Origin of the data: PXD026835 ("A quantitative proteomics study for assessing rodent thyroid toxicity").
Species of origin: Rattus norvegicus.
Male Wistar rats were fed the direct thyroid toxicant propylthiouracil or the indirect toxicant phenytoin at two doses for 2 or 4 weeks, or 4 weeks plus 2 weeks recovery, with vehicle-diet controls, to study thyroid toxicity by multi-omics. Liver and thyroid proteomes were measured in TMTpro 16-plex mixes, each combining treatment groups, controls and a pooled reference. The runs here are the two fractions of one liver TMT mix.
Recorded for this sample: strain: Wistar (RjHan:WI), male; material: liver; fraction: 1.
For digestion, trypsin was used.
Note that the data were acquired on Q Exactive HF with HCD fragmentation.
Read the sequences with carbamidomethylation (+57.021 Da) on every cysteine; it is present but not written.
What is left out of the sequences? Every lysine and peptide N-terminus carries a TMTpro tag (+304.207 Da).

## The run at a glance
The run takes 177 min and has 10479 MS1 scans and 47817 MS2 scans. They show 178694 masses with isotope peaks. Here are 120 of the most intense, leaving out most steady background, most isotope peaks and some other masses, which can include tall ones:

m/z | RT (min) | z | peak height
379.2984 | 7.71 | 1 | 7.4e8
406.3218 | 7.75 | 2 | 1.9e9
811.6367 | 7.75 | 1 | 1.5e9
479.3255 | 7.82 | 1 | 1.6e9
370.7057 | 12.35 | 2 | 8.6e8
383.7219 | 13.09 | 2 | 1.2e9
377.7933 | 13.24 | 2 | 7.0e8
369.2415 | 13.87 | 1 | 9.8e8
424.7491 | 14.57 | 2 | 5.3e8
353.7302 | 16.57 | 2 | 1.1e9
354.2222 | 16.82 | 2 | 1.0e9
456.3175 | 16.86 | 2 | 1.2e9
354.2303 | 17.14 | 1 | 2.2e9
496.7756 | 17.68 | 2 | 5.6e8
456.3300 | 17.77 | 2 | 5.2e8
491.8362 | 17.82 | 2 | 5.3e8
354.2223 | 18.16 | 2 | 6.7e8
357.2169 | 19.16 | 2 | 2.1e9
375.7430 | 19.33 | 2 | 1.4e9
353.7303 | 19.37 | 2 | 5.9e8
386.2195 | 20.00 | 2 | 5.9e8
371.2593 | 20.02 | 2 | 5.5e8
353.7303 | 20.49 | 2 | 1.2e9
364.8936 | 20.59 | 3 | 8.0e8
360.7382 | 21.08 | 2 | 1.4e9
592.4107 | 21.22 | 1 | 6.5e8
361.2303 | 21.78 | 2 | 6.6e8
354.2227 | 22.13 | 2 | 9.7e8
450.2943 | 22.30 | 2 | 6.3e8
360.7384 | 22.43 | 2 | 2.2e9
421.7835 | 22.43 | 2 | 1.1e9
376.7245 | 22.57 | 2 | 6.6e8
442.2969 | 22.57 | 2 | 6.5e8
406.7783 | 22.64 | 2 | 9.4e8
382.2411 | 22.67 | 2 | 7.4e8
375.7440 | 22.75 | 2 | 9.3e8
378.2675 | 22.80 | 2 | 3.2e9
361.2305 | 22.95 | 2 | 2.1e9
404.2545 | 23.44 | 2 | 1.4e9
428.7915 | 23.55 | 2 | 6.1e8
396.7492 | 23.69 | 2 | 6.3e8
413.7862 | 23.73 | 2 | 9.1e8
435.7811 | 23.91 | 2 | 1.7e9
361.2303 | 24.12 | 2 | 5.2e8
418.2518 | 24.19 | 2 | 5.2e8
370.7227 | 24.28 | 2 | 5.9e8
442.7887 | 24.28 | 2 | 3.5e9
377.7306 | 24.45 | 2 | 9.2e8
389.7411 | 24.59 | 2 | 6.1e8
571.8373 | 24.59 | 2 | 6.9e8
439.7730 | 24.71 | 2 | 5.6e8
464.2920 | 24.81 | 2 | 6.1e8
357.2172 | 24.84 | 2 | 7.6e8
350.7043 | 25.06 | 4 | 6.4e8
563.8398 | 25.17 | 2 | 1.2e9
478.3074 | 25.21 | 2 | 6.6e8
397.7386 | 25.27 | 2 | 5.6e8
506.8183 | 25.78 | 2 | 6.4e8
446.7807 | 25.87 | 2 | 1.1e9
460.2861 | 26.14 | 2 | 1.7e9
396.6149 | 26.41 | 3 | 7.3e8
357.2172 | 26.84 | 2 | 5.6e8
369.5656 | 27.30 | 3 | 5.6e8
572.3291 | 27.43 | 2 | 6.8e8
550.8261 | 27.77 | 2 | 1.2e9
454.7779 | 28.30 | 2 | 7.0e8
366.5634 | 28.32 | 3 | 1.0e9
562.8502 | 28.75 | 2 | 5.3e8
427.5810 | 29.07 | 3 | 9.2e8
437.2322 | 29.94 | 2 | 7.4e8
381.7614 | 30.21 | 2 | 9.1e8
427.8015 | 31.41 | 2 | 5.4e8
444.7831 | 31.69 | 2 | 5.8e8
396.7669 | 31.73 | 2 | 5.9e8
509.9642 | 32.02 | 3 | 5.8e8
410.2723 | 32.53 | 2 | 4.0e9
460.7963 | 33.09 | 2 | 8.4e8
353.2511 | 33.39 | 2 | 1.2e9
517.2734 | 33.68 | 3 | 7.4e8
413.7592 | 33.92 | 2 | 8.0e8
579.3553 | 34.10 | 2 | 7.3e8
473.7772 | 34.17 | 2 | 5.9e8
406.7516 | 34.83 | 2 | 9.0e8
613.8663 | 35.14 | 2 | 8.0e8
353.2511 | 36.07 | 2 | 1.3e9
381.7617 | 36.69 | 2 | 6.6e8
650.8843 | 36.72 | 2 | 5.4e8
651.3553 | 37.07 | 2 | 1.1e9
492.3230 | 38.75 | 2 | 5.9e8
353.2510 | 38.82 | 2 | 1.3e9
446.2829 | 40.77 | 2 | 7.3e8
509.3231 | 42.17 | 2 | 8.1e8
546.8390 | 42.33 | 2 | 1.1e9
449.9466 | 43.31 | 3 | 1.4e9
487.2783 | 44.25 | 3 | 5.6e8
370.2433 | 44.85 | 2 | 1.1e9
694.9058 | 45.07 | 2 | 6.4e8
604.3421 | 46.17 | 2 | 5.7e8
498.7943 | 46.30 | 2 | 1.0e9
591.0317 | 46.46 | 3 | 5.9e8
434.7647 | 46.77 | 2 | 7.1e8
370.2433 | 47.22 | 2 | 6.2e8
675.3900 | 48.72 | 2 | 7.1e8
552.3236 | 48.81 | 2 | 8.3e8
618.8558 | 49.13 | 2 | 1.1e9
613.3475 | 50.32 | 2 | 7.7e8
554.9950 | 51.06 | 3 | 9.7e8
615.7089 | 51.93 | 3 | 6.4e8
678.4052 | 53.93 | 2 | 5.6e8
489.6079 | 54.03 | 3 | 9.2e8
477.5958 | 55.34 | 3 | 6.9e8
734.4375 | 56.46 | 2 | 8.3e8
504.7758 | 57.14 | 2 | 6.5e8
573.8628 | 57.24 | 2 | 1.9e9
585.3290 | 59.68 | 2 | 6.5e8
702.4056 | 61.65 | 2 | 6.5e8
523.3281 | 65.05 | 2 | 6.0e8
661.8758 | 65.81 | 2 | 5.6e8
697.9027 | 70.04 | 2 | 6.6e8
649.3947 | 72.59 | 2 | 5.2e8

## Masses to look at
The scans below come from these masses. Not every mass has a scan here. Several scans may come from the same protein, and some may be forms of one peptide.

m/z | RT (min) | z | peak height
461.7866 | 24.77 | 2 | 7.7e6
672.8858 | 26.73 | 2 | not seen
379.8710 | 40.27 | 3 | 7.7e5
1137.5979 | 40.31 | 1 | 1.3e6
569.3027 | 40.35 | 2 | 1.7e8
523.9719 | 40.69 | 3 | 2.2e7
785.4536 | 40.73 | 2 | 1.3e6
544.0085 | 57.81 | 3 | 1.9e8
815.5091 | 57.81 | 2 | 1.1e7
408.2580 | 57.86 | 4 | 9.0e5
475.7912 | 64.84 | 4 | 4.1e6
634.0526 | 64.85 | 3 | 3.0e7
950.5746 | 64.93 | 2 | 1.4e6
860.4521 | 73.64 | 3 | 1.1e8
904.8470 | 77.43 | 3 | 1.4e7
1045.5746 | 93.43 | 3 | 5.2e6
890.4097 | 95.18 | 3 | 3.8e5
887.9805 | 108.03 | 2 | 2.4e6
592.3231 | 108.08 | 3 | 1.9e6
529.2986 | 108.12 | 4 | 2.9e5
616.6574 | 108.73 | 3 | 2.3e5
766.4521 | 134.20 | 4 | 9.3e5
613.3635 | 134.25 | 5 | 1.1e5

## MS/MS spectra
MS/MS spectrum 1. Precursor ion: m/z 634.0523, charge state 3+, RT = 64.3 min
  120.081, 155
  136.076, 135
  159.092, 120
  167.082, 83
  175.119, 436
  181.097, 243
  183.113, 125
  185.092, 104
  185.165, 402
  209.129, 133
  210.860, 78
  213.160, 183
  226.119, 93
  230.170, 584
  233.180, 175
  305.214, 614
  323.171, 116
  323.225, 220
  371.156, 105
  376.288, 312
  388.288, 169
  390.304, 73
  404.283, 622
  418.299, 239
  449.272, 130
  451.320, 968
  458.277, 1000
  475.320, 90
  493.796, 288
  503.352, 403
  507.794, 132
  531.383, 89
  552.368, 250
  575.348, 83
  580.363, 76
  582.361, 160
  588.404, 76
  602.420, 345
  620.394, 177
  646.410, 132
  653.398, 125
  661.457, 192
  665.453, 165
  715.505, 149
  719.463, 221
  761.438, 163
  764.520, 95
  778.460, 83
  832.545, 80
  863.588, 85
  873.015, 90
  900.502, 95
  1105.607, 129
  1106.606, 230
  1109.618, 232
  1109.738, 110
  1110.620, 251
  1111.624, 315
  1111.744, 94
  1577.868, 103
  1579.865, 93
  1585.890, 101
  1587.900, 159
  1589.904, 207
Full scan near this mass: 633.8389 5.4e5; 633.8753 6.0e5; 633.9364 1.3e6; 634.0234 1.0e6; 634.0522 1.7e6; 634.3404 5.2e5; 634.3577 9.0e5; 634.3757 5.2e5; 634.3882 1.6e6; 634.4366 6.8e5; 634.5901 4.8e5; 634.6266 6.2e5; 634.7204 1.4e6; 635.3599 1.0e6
Hits:
1) VGNWRPPQPIK	very strong
Source protein: Carbonic anhydrase 3 (Ca3, P14141)
Interpreted peaks:
451.32  y1
404.28  b1
305.21  cleaved tag
1111.62  b7
376.29  a1
661.46  y3
507.79  b6^2
159.09  immonium W
323.17  internal PPQ
900.50  b5-17
575.35  b3

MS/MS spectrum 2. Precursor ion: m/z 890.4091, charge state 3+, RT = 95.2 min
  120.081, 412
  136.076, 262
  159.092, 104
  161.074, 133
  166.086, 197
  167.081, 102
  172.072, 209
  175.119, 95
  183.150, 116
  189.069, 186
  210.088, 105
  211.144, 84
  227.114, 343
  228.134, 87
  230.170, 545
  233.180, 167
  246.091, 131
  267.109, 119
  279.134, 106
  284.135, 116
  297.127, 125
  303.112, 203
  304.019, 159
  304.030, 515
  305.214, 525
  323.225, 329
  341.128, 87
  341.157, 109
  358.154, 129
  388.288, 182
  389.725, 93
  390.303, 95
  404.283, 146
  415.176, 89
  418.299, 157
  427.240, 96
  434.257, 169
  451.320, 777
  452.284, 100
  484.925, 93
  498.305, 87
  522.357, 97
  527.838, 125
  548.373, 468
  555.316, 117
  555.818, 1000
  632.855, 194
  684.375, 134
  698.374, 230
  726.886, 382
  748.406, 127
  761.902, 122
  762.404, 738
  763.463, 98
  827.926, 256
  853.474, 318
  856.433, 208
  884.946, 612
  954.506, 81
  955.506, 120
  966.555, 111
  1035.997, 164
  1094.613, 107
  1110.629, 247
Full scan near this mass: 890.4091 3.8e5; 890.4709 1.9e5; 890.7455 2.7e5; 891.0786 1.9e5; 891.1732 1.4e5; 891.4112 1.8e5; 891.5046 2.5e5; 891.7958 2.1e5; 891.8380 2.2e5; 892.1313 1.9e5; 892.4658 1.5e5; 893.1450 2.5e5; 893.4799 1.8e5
Hits:
1) EEKDPGMGAMGGMGGGMGGGMF	very strong
Source protein: 60 kDa heat shock protein, mitochondrial (Hspd1, P63039)
Interpreted peaks:
555.82  b4^2
762.40  b9^2
884.95  b12^2
305.21  cleaved tag
120.08  immonium F
726.89  b8^2
827.93  b10^2
1110.63  b4
698.37  b7^2
172.07  internal GGG
856.43  b11^2
303.11  internal GGMG
166.09  y1
632.86  b6^2
434.26  b1
1036.00  b16^2
246.09  internal GMG
297.13  y2
498.31  b3^2

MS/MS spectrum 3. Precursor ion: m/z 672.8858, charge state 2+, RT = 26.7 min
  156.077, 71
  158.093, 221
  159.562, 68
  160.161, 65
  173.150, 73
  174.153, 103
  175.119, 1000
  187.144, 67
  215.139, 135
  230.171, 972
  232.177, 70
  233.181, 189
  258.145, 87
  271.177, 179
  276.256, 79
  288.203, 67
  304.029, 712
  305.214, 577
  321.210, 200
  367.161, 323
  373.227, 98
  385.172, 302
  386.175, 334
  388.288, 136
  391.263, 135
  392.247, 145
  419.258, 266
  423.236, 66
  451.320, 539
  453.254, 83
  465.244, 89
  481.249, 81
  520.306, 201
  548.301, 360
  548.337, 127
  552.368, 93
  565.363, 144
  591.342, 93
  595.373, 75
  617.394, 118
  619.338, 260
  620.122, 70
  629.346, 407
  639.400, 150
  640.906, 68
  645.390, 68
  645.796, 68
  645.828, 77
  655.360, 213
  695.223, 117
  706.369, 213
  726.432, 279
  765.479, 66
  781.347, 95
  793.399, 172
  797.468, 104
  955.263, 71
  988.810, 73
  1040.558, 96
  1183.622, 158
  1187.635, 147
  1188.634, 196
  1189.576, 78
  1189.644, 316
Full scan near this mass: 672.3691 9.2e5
Hits:
1) NEASSTK	very strong
Source protein: E3 SUMO-protein ligase RanBP2 (Ranbp2, A0A8I5YC36)
Interpreted peaks:
305.21  cleaved tag
451.32  y1
548.30  b2
726.43  y4
419.26  b1
619.34  b3
706.37  b4
520.31  a2
793.40  b5
639.40  y3
391.26  a1
797.47  y5
552.37  y2
591.34  a3

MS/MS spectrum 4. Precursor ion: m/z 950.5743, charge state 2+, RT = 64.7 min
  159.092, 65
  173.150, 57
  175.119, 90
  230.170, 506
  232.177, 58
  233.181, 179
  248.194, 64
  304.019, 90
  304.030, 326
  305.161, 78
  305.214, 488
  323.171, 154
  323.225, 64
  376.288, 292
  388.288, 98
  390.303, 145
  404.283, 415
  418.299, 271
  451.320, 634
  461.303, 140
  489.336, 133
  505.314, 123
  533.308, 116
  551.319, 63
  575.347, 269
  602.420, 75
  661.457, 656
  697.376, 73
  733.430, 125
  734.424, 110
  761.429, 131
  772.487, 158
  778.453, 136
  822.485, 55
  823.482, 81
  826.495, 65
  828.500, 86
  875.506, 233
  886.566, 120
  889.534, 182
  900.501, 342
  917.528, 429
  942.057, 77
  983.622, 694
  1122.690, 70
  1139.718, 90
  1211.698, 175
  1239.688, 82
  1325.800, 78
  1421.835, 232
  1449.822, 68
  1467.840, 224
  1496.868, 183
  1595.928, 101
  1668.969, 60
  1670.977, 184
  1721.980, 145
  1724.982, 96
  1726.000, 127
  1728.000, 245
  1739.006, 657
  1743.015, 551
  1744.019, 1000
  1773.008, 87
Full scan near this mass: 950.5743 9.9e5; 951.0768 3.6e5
Same neutral mass as scan 1, in a different charge state and at about the same time. Recurring here: that scan's b1, b3, y1 and y3.
Hits:
1) VGNWRPPQPIK	very strong
Source protein: Carbonic anhydrase 3 (Ca3, P14141)
Interpreted peaks:
983.62  y6
661.46  y3
451.32  y1
305.21  cleaved tag
917.53  b5
404.28  b1
900.50  b5-17
376.29  a1
575.35  b3
1421.84  a10
1496.87  y10
889.53  a5
1211.70  a8
772.49  y4-17
323.17  internal PPQ
461.30  b2
761.43  b4
733.43  a4
886.57  y5
533.31  internal PPQPI
1139.72  y7
1239.69  b8
1325.80  y8
942.06  prec-17^2
1122.69  y7-17
1449.82  b10
159.09  immonium W

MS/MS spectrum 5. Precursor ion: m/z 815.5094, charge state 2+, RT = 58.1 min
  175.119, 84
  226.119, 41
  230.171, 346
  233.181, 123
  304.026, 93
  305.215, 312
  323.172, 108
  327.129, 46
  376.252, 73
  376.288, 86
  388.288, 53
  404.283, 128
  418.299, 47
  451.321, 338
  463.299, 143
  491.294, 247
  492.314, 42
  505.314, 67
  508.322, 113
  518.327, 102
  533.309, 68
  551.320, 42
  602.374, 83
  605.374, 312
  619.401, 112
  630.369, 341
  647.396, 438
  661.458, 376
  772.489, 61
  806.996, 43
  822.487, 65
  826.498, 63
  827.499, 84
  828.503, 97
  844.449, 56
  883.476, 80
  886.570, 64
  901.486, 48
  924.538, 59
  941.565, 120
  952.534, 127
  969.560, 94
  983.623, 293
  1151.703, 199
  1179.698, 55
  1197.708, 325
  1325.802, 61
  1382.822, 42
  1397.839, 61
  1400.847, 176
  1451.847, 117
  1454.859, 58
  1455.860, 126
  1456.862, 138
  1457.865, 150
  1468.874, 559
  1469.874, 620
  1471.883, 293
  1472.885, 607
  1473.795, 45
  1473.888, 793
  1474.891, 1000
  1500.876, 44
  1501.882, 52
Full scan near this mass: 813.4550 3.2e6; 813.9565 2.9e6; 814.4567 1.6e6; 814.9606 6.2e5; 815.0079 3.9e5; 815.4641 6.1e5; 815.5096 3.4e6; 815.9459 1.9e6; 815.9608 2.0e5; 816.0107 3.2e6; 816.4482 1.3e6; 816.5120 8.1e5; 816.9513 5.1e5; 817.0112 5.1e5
Relative to scan 4, this peptide measures about 270.13 Da lighter. Recurring here: scan 4's y1, y3, y5 and y6. Moved by the same mass: that scan's b4 to 491.29 (b1 here), b5 to 647.40 (b2 here), b8 to 969.56 (b5 here), b10 to 1179.70 (b7 here).
Hits:
1) WRPPQPIK	very strong
Source protein: Carbonic anhydrase 3 (Ca3, P14141)
Interpreted peaks:
647.40  b2
661.46  y3
630.37  b2-17
451.32  y1
305.22  cleaved tag
983.62  y6
491.29  b1
1151.70  a7
463.30  a1
952.53  b5-17
941.57  a5
619.40  a2
323.17  internal PPQ
969.56  b5
533.31  internal PPQPI
886.57  y5
772.49  y4-17
1179.70  b7
807.00  prec-17^2
492.31  y6^2

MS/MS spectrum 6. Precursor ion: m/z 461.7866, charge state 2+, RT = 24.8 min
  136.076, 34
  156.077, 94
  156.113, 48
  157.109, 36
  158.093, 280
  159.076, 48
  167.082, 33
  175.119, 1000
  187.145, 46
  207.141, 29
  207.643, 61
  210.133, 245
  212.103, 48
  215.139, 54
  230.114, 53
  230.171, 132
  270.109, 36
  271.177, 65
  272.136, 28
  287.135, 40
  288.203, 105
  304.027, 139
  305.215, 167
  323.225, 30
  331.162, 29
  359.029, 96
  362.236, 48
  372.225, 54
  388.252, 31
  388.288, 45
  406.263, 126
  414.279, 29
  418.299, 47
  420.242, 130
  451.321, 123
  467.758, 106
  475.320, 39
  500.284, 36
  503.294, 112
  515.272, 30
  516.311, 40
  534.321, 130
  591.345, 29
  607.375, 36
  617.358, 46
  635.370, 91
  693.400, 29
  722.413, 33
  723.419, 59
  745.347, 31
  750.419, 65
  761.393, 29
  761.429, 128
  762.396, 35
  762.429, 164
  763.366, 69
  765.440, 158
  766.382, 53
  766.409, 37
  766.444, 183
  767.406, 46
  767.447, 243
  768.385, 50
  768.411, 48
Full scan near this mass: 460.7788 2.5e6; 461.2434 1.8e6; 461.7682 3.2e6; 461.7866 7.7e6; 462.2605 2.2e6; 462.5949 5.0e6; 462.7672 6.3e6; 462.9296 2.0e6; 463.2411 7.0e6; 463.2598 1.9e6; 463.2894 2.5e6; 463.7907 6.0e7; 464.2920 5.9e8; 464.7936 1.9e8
Hits: no peptide assigned

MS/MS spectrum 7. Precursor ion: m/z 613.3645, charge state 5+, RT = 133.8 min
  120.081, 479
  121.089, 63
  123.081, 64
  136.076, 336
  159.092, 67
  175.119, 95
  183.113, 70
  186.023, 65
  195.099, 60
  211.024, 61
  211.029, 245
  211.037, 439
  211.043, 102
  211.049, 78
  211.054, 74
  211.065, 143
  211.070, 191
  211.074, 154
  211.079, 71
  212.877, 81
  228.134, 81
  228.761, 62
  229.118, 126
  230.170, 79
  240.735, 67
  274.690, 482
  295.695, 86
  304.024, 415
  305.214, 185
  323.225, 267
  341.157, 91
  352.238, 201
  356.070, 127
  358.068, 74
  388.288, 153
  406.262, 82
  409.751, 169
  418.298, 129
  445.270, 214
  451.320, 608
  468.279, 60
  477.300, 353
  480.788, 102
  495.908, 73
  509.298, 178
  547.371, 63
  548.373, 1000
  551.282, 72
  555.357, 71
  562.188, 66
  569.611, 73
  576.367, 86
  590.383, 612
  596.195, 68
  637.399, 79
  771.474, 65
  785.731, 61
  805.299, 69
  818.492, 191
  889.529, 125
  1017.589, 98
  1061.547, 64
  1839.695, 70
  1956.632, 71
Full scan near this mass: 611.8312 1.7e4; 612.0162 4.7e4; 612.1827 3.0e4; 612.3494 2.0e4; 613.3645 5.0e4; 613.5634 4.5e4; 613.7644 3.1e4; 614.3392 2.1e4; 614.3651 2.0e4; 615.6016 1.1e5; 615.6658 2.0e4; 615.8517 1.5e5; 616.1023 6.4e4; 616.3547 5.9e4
Hits:
1) TALLDAAGVASLLTTAEAVVTEIPK	strong
Source protein: 60 kDa heat shock protein, mitochondrial (Hspd1, P63039)
Interpreted peaks:
548.37  y2
590.38  b3
451.32  y1
274.69  y2^2
477.30  b2
818.49  b5
305.21  cleaved tag
889.53  b6
1017.59  b8
406.26  b1
228.13  internal AGV

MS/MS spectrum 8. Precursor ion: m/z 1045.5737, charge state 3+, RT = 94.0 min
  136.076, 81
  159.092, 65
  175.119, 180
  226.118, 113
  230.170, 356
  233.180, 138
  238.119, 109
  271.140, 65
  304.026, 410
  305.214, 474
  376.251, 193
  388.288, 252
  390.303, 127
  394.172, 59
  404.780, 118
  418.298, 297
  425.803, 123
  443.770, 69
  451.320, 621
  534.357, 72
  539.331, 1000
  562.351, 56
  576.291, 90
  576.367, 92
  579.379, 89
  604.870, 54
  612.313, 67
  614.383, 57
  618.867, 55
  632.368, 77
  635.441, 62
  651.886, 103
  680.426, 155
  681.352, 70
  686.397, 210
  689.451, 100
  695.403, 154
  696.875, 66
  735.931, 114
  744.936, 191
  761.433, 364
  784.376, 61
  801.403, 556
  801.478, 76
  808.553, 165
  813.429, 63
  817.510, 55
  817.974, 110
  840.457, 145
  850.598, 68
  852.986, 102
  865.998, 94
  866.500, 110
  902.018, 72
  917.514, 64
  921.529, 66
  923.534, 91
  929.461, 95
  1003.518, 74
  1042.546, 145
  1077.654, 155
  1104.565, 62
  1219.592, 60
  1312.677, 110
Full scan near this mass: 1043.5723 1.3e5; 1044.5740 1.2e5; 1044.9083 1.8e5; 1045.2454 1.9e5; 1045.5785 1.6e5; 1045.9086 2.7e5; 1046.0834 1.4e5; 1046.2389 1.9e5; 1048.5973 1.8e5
Hits:
1) LKPECLGDISVGNVLQPGAGAAMAR as its M+2 isotope	weak
2) LKPECLGDISVGN[Deamidated]VLQPGAGAAMAR as its M+1 isotope	very weak
A deamidated peptide is hard to tell from a heavier isotope of the unmodified one.
Source protein: 3-ketoacyl-CoA thiolase B, peroxisomal (Acaa1b, P07871)
Interpreted peaks (first sequence):
801.40  y9
305.21  cleaved tag
761.43  b8^2
418.30  b1
175.12  y1
695.40  b7-17^2
1042.55  y11
390.30  a1
425.80  b2^2
226.12  internal PGA
817.97  b9^2
1312.68  y14
929.46  y10
576.29  y6
902.02  b11-18^2
850.60  b2
271.14  internal VGN
784.38  y9-17
618.87  b5^2

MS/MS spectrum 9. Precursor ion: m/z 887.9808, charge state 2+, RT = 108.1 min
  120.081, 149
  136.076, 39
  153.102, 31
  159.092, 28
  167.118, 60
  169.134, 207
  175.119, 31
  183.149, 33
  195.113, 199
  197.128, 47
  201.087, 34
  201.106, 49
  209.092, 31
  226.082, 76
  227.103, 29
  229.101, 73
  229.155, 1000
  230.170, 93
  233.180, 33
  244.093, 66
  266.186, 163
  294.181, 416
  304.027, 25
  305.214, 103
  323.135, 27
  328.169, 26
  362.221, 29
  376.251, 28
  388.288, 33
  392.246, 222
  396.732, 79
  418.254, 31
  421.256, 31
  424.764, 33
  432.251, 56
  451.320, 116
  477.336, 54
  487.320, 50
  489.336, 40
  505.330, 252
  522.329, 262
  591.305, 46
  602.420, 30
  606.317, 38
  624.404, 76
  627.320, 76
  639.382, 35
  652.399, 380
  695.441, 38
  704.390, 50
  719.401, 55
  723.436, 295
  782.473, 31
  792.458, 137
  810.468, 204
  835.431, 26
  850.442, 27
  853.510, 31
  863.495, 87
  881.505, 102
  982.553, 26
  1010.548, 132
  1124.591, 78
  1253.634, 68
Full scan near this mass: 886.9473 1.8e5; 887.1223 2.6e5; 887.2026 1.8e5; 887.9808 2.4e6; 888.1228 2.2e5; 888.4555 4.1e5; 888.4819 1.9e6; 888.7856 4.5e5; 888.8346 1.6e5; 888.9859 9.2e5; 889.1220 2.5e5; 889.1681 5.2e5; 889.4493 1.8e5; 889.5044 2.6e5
Hits:
1) SLFASAENEPPVPL	very strong
Source protein: Carbonic anhydrase 3 (Ca3, P14141)
Interpreted peaks:
229.16  y2
294.18  internal PPV
652.40  b3
723.44  b4
522.33  y5
505.33  b2
392.25  b1
169.13  internal PV-28
810.47  b5
195.11  internal PP
120.08  immonium F
792.46  b5-18
1010.55  b7
305.21  cleaved tag
881.51  b6
863.50  b6-18
1124.59  b8
226.08  internal EN-18
624.40  a3
1253.63  b9
244.09  internal EN
167.12  internal PP-28
477.34  a2
487.32  b2-18
197.13  internal PV
695.44  a4
201.09  internal AE
209.09  internal EP-18
782.47  a5
853.51  a6
227.10  internal EP
982.55  a7

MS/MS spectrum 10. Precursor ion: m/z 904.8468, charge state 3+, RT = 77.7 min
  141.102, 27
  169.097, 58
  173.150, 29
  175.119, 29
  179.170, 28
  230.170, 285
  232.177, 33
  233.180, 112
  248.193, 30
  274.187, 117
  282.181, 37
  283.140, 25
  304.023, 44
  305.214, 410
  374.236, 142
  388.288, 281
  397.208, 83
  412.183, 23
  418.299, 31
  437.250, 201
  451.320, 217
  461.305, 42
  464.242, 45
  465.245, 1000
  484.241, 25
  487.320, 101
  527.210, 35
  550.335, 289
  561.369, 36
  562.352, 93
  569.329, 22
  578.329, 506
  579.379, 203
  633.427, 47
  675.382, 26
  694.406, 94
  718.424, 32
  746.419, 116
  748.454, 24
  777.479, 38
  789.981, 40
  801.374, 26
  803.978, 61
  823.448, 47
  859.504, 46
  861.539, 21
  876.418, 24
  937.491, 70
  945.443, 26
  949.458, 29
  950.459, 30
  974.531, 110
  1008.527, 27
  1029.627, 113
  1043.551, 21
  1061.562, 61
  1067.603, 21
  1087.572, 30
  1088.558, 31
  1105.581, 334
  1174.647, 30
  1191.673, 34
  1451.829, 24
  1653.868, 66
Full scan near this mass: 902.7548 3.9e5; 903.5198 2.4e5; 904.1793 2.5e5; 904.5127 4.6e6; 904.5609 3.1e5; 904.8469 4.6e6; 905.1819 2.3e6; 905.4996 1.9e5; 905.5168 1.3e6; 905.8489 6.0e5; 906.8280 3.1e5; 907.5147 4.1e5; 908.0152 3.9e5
Hits:
1) CIPALDSLKPANEDQK as its M+1 isotope	strong
Source protein: 60 kDa heat shock protein, mitochondrial (Hspd1, P63039)
Interpreted peaks:
465.25  b1
578.33  b2
305.21  cleaved tag
1105.58  y7
550.34  a2
451.32  y1
579.38  y2
437.25  a1
746.42  b4
974.53  b6
694.41  y3
562.35  y2-17
397.21  internal PALD
937.49  y5
1061.56  b7
803.98  b9^2
169.10  internal PA
823.45  y4
633.43  internal SLK
859.50  b5
282.18  internal IPA
561.37  y2-18
527.21  internal PANED
718.42  a4
1088.56  y7-17
1174.65  b8
1087.57  y7-18
141.10  internal PA-28
1008.53  y6
675.38  b3
283.14  internal PAN
484.24  internal PALDS
748.45  internal DSLK
412.18  internal PANE
1067.60  y14^2
1043.55  b7-18

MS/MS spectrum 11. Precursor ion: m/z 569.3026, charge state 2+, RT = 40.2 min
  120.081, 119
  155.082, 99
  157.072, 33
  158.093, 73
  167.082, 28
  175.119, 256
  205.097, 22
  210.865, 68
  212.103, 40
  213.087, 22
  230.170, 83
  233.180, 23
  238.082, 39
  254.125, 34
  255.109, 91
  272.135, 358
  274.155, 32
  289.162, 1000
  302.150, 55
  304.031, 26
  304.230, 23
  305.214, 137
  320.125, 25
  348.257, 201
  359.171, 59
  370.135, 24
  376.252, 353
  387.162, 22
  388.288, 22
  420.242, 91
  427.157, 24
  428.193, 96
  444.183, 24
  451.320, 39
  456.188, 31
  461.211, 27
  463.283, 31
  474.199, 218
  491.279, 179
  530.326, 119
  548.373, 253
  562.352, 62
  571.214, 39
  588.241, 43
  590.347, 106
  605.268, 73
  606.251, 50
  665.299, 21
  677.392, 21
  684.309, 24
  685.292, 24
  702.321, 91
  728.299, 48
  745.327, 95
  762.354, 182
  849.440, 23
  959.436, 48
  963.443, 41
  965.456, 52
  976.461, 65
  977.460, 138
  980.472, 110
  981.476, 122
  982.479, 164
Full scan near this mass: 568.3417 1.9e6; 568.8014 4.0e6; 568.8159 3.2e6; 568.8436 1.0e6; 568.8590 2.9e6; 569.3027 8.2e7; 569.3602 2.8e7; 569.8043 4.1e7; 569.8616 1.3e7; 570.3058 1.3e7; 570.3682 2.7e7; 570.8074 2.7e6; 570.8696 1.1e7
Hits:
1) APGFGDNR	very strong
Source protein: 60 kDa heat shock protein, mitochondrial (Hspd1, P63039)
Interpreted peaks:
289.16  y2
272.14  y2-17
376.25  b1
175.12  y1
474.20  internal PGFGD
348.26  a1
762.35  y7
305.21  cleaved tag
120.08  immonium F
530.33  b3
155.08  internal PG
745.33  y7-17
158.09  y1-17
359.17  internal PGFG
302.15  internal PGF
588.24  internal PGFGDN
461.21  y4
320.13  internal FGD
444.18  y4-17
849.44  b6
387.16  y3-17
205.10  internal GF
677.39  b4
665.30  y6

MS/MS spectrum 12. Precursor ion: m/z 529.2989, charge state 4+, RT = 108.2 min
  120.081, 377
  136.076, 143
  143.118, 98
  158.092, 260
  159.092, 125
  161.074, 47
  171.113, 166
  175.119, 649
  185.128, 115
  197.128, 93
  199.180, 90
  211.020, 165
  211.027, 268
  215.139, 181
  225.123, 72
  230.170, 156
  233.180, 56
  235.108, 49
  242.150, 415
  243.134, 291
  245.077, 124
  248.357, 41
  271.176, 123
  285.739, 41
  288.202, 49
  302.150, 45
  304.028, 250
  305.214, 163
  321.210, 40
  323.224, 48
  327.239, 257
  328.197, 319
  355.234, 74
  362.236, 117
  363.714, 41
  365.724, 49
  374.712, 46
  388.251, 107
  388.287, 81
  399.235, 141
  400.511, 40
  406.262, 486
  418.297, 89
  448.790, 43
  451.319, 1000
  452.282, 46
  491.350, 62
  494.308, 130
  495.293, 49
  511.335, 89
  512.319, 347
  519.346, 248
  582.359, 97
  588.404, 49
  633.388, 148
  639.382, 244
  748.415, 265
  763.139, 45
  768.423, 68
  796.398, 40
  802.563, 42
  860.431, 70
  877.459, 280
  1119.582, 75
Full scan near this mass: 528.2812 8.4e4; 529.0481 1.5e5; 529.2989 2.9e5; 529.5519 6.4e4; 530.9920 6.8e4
Hits:
1) TLNDELEIIEGMK as its M+1 isotope	very strong
Source protein: 60 kDa heat shock protein, mitochondrial (Hspd1, P63039)
Interpreted peaks:
451.32  y1
406.26  b1
877.46  b5
748.42  b4
519.35  b2
639.38  y3
305.21  cleaved tag
633.39  b3
582.36  y2
1119.58  b7
860.43  b5-17
768.42  y4
491.35  a2

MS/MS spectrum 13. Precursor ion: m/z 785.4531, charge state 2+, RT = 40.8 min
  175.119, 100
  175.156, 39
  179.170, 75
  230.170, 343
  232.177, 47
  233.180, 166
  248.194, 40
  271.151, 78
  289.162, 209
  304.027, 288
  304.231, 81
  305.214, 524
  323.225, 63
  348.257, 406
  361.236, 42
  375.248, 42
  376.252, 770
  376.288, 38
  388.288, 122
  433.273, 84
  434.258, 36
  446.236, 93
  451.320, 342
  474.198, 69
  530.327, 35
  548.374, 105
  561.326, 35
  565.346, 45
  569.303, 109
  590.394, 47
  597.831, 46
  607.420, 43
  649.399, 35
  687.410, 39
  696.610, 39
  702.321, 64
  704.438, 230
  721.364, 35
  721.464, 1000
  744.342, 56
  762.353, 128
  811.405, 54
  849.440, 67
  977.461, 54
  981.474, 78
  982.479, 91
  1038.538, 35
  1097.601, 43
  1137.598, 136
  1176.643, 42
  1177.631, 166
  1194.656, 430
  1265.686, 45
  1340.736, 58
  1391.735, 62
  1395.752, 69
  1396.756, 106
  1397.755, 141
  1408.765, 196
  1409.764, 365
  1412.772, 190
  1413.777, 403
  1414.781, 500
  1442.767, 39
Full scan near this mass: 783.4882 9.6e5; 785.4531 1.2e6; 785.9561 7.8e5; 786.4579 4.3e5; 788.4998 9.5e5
Against scan 11, the neutral mass is about 432.30 Da heavier. The peaks in common include scan 11's b1, b3 and b6. Shifted by that mass: that scan's y1 to 607.42 (y2 here), y2 to 721.46 (y3 here), y6 to 1097.60 (y7 here), y7 to 1194.66 (y8 here).
Hits:
1) APGFGDNRK	very strong
Source protein: 60 kDa heat shock protein, mitochondrial (Hspd1, P63039)
Interpreted peaks:
721.46  y3
376.25  b1
305.21  cleaved tag
1194.66  y8
348.26  a1
451.32  y1
704.44  y3-17
1177.63  y8-17
474.20  internal PGFGD
849.44  b6
590.39  y2-17
597.83  y8^2
1097.60  y7
607.42  y2
1176.64  y8-18
530.33  b3

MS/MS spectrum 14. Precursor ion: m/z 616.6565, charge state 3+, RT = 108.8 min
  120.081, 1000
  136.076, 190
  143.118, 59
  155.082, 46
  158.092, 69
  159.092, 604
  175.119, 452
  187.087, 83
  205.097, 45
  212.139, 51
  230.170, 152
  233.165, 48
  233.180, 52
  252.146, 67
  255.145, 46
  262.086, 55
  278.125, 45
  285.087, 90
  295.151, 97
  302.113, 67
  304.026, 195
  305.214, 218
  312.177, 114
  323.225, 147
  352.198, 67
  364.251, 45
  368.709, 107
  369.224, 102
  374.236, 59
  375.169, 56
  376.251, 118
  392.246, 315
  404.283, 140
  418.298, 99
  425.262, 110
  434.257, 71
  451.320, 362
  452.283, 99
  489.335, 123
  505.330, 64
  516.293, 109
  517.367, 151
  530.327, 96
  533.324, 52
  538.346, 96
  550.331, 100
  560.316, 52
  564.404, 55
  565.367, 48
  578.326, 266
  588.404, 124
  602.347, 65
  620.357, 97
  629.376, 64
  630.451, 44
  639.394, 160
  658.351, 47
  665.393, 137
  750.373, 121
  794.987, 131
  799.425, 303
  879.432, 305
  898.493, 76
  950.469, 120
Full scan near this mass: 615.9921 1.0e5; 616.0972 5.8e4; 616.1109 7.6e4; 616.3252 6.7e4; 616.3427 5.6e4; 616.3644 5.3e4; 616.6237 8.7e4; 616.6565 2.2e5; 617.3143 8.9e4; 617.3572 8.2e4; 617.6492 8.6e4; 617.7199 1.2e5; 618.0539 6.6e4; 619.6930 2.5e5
Hits:
1) SWWDAVCTLIHR	very strong
Source protein: E3 SUMO-protein ligase RanBP2 (Ranbp2, A0A8I5YC36)
Interpreted peaks:
159.09  immonium W
175.12  y1
392.25  b1
879.43  b4
799.43  y6
578.33  b2
305.21  cleaved tag
639.39  y5
950.47  b5
312.18  y2
425.26  y3
550.33  a2
295.15  y2-17
538.35  y4
898.49  y7
158.09  y1-17
375.17  internal CTL
560.32  b2-18
364.25  a1

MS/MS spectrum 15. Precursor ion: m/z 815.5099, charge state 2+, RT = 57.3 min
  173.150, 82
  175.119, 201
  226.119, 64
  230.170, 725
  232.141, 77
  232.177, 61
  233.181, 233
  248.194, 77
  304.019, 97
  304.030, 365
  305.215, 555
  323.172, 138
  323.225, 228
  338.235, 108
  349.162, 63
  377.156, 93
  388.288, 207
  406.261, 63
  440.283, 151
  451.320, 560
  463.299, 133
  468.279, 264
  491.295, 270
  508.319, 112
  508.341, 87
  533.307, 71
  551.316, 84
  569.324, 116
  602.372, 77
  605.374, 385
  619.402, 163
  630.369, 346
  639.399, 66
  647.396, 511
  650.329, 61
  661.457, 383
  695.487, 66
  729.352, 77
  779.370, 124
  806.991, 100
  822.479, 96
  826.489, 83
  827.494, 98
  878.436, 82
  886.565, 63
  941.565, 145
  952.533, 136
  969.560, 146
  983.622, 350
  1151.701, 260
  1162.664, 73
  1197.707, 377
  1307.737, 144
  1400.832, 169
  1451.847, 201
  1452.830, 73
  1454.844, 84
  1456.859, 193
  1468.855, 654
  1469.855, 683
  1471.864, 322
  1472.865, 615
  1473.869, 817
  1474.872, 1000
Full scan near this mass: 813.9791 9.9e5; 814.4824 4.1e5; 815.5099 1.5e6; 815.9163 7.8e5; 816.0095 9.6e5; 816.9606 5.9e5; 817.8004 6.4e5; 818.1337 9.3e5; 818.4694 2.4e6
The same precursor as scan 5. The peaks in common include scan 5's b1, b2, b5, y1, y3, y5 and y6.
Hits:
1) WRPPQPIK	very strong
Source protein: Carbonic anhydrase 3 (Ca3, P14141)
Interpreted peaks:
451.32  y1
305.22  cleaved tag
647.40  b2
661.46  y3
983.62  y6
630.37  b2-17
491.30  b1
619.40  a2
969.56  b5
941.57  a5
323.17  internal PPQ
952.53  b5-17
463.30  a1
806.99  prec-17^2
1162.66  b7-17
533.31  internal PPQPI
886.57  y5

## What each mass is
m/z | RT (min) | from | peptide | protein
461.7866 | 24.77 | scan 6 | unlabelled | -
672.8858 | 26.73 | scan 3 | NEASSTK | Ranbp2
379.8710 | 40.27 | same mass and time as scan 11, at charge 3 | APGFGDNR | Hspd1
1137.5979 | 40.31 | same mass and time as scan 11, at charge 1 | APGFGDNR | Hspd1
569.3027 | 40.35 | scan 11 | APGFGDNR | Hspd1
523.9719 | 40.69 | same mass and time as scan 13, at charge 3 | APGFGDNRK | Hspd1
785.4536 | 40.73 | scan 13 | APGFGDNRK | Hspd1
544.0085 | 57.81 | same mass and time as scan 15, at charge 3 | WRPPQPIK | Ca3
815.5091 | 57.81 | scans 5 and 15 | WRPPQPIK | Ca3
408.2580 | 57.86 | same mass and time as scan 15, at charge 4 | WRPPQPIK | Ca3
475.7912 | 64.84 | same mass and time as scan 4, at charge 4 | VGNWRPPQPIK | Ca3
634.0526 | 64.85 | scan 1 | VGNWRPPQPIK | Ca3
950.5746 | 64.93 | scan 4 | VGNWRPPQPIK | Ca3
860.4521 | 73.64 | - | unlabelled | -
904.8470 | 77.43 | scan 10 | CIPALDSLKPANEDQK as its M+1 isotope | Hspd1
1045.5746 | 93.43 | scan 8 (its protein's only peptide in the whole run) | LKPECLGDISVGNVLQPGAGAAMAR as its M+2 isotope (uncertain) | Acaa1b (rests on one peptide)
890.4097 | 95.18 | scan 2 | EEKDPGMGAMGGMGGGMGGGMF | Hspd1
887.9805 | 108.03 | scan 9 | SLFASAENEPPVPL | Ca3
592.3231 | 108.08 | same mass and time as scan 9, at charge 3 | SLFASAENEPPVPL | Ca3
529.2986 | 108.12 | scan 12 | TLNDELEIIEGMK as its M+1 isotope | Hspd1
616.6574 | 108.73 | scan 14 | SWWDAVCTLIHR | Ranbp2
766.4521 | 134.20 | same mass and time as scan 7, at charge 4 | TALLDAAGVASLLTTAEAVVTEIPK | Hspd1
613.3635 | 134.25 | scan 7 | TALLDAAGVASLLTTAEAVVTEIPK | Hspd1

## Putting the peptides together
- Scans 1, 4, 5, 9 and 15: 3 peptides of Carbonic anhydrase 3 (Ca3, P14141). These scans cover residues 227-251 of its 260 residues.
- Scans 2, 7, 10, 11, 12 and 13: 6 peptides of 60 kDa heat shock protein, mitochondrial (Hspd1, P63039). These scans cover residues 206-218, 302-310, 447-462 and 527-573 of its 573 residues.
- Scans 3 and 14: 2 peptides of E3 SUMO-protein ligase RanBP2 (Ranbp2, A0A8I5YC36). These scans cover residues 530-541 and 1486-1492 of its 3114 residues.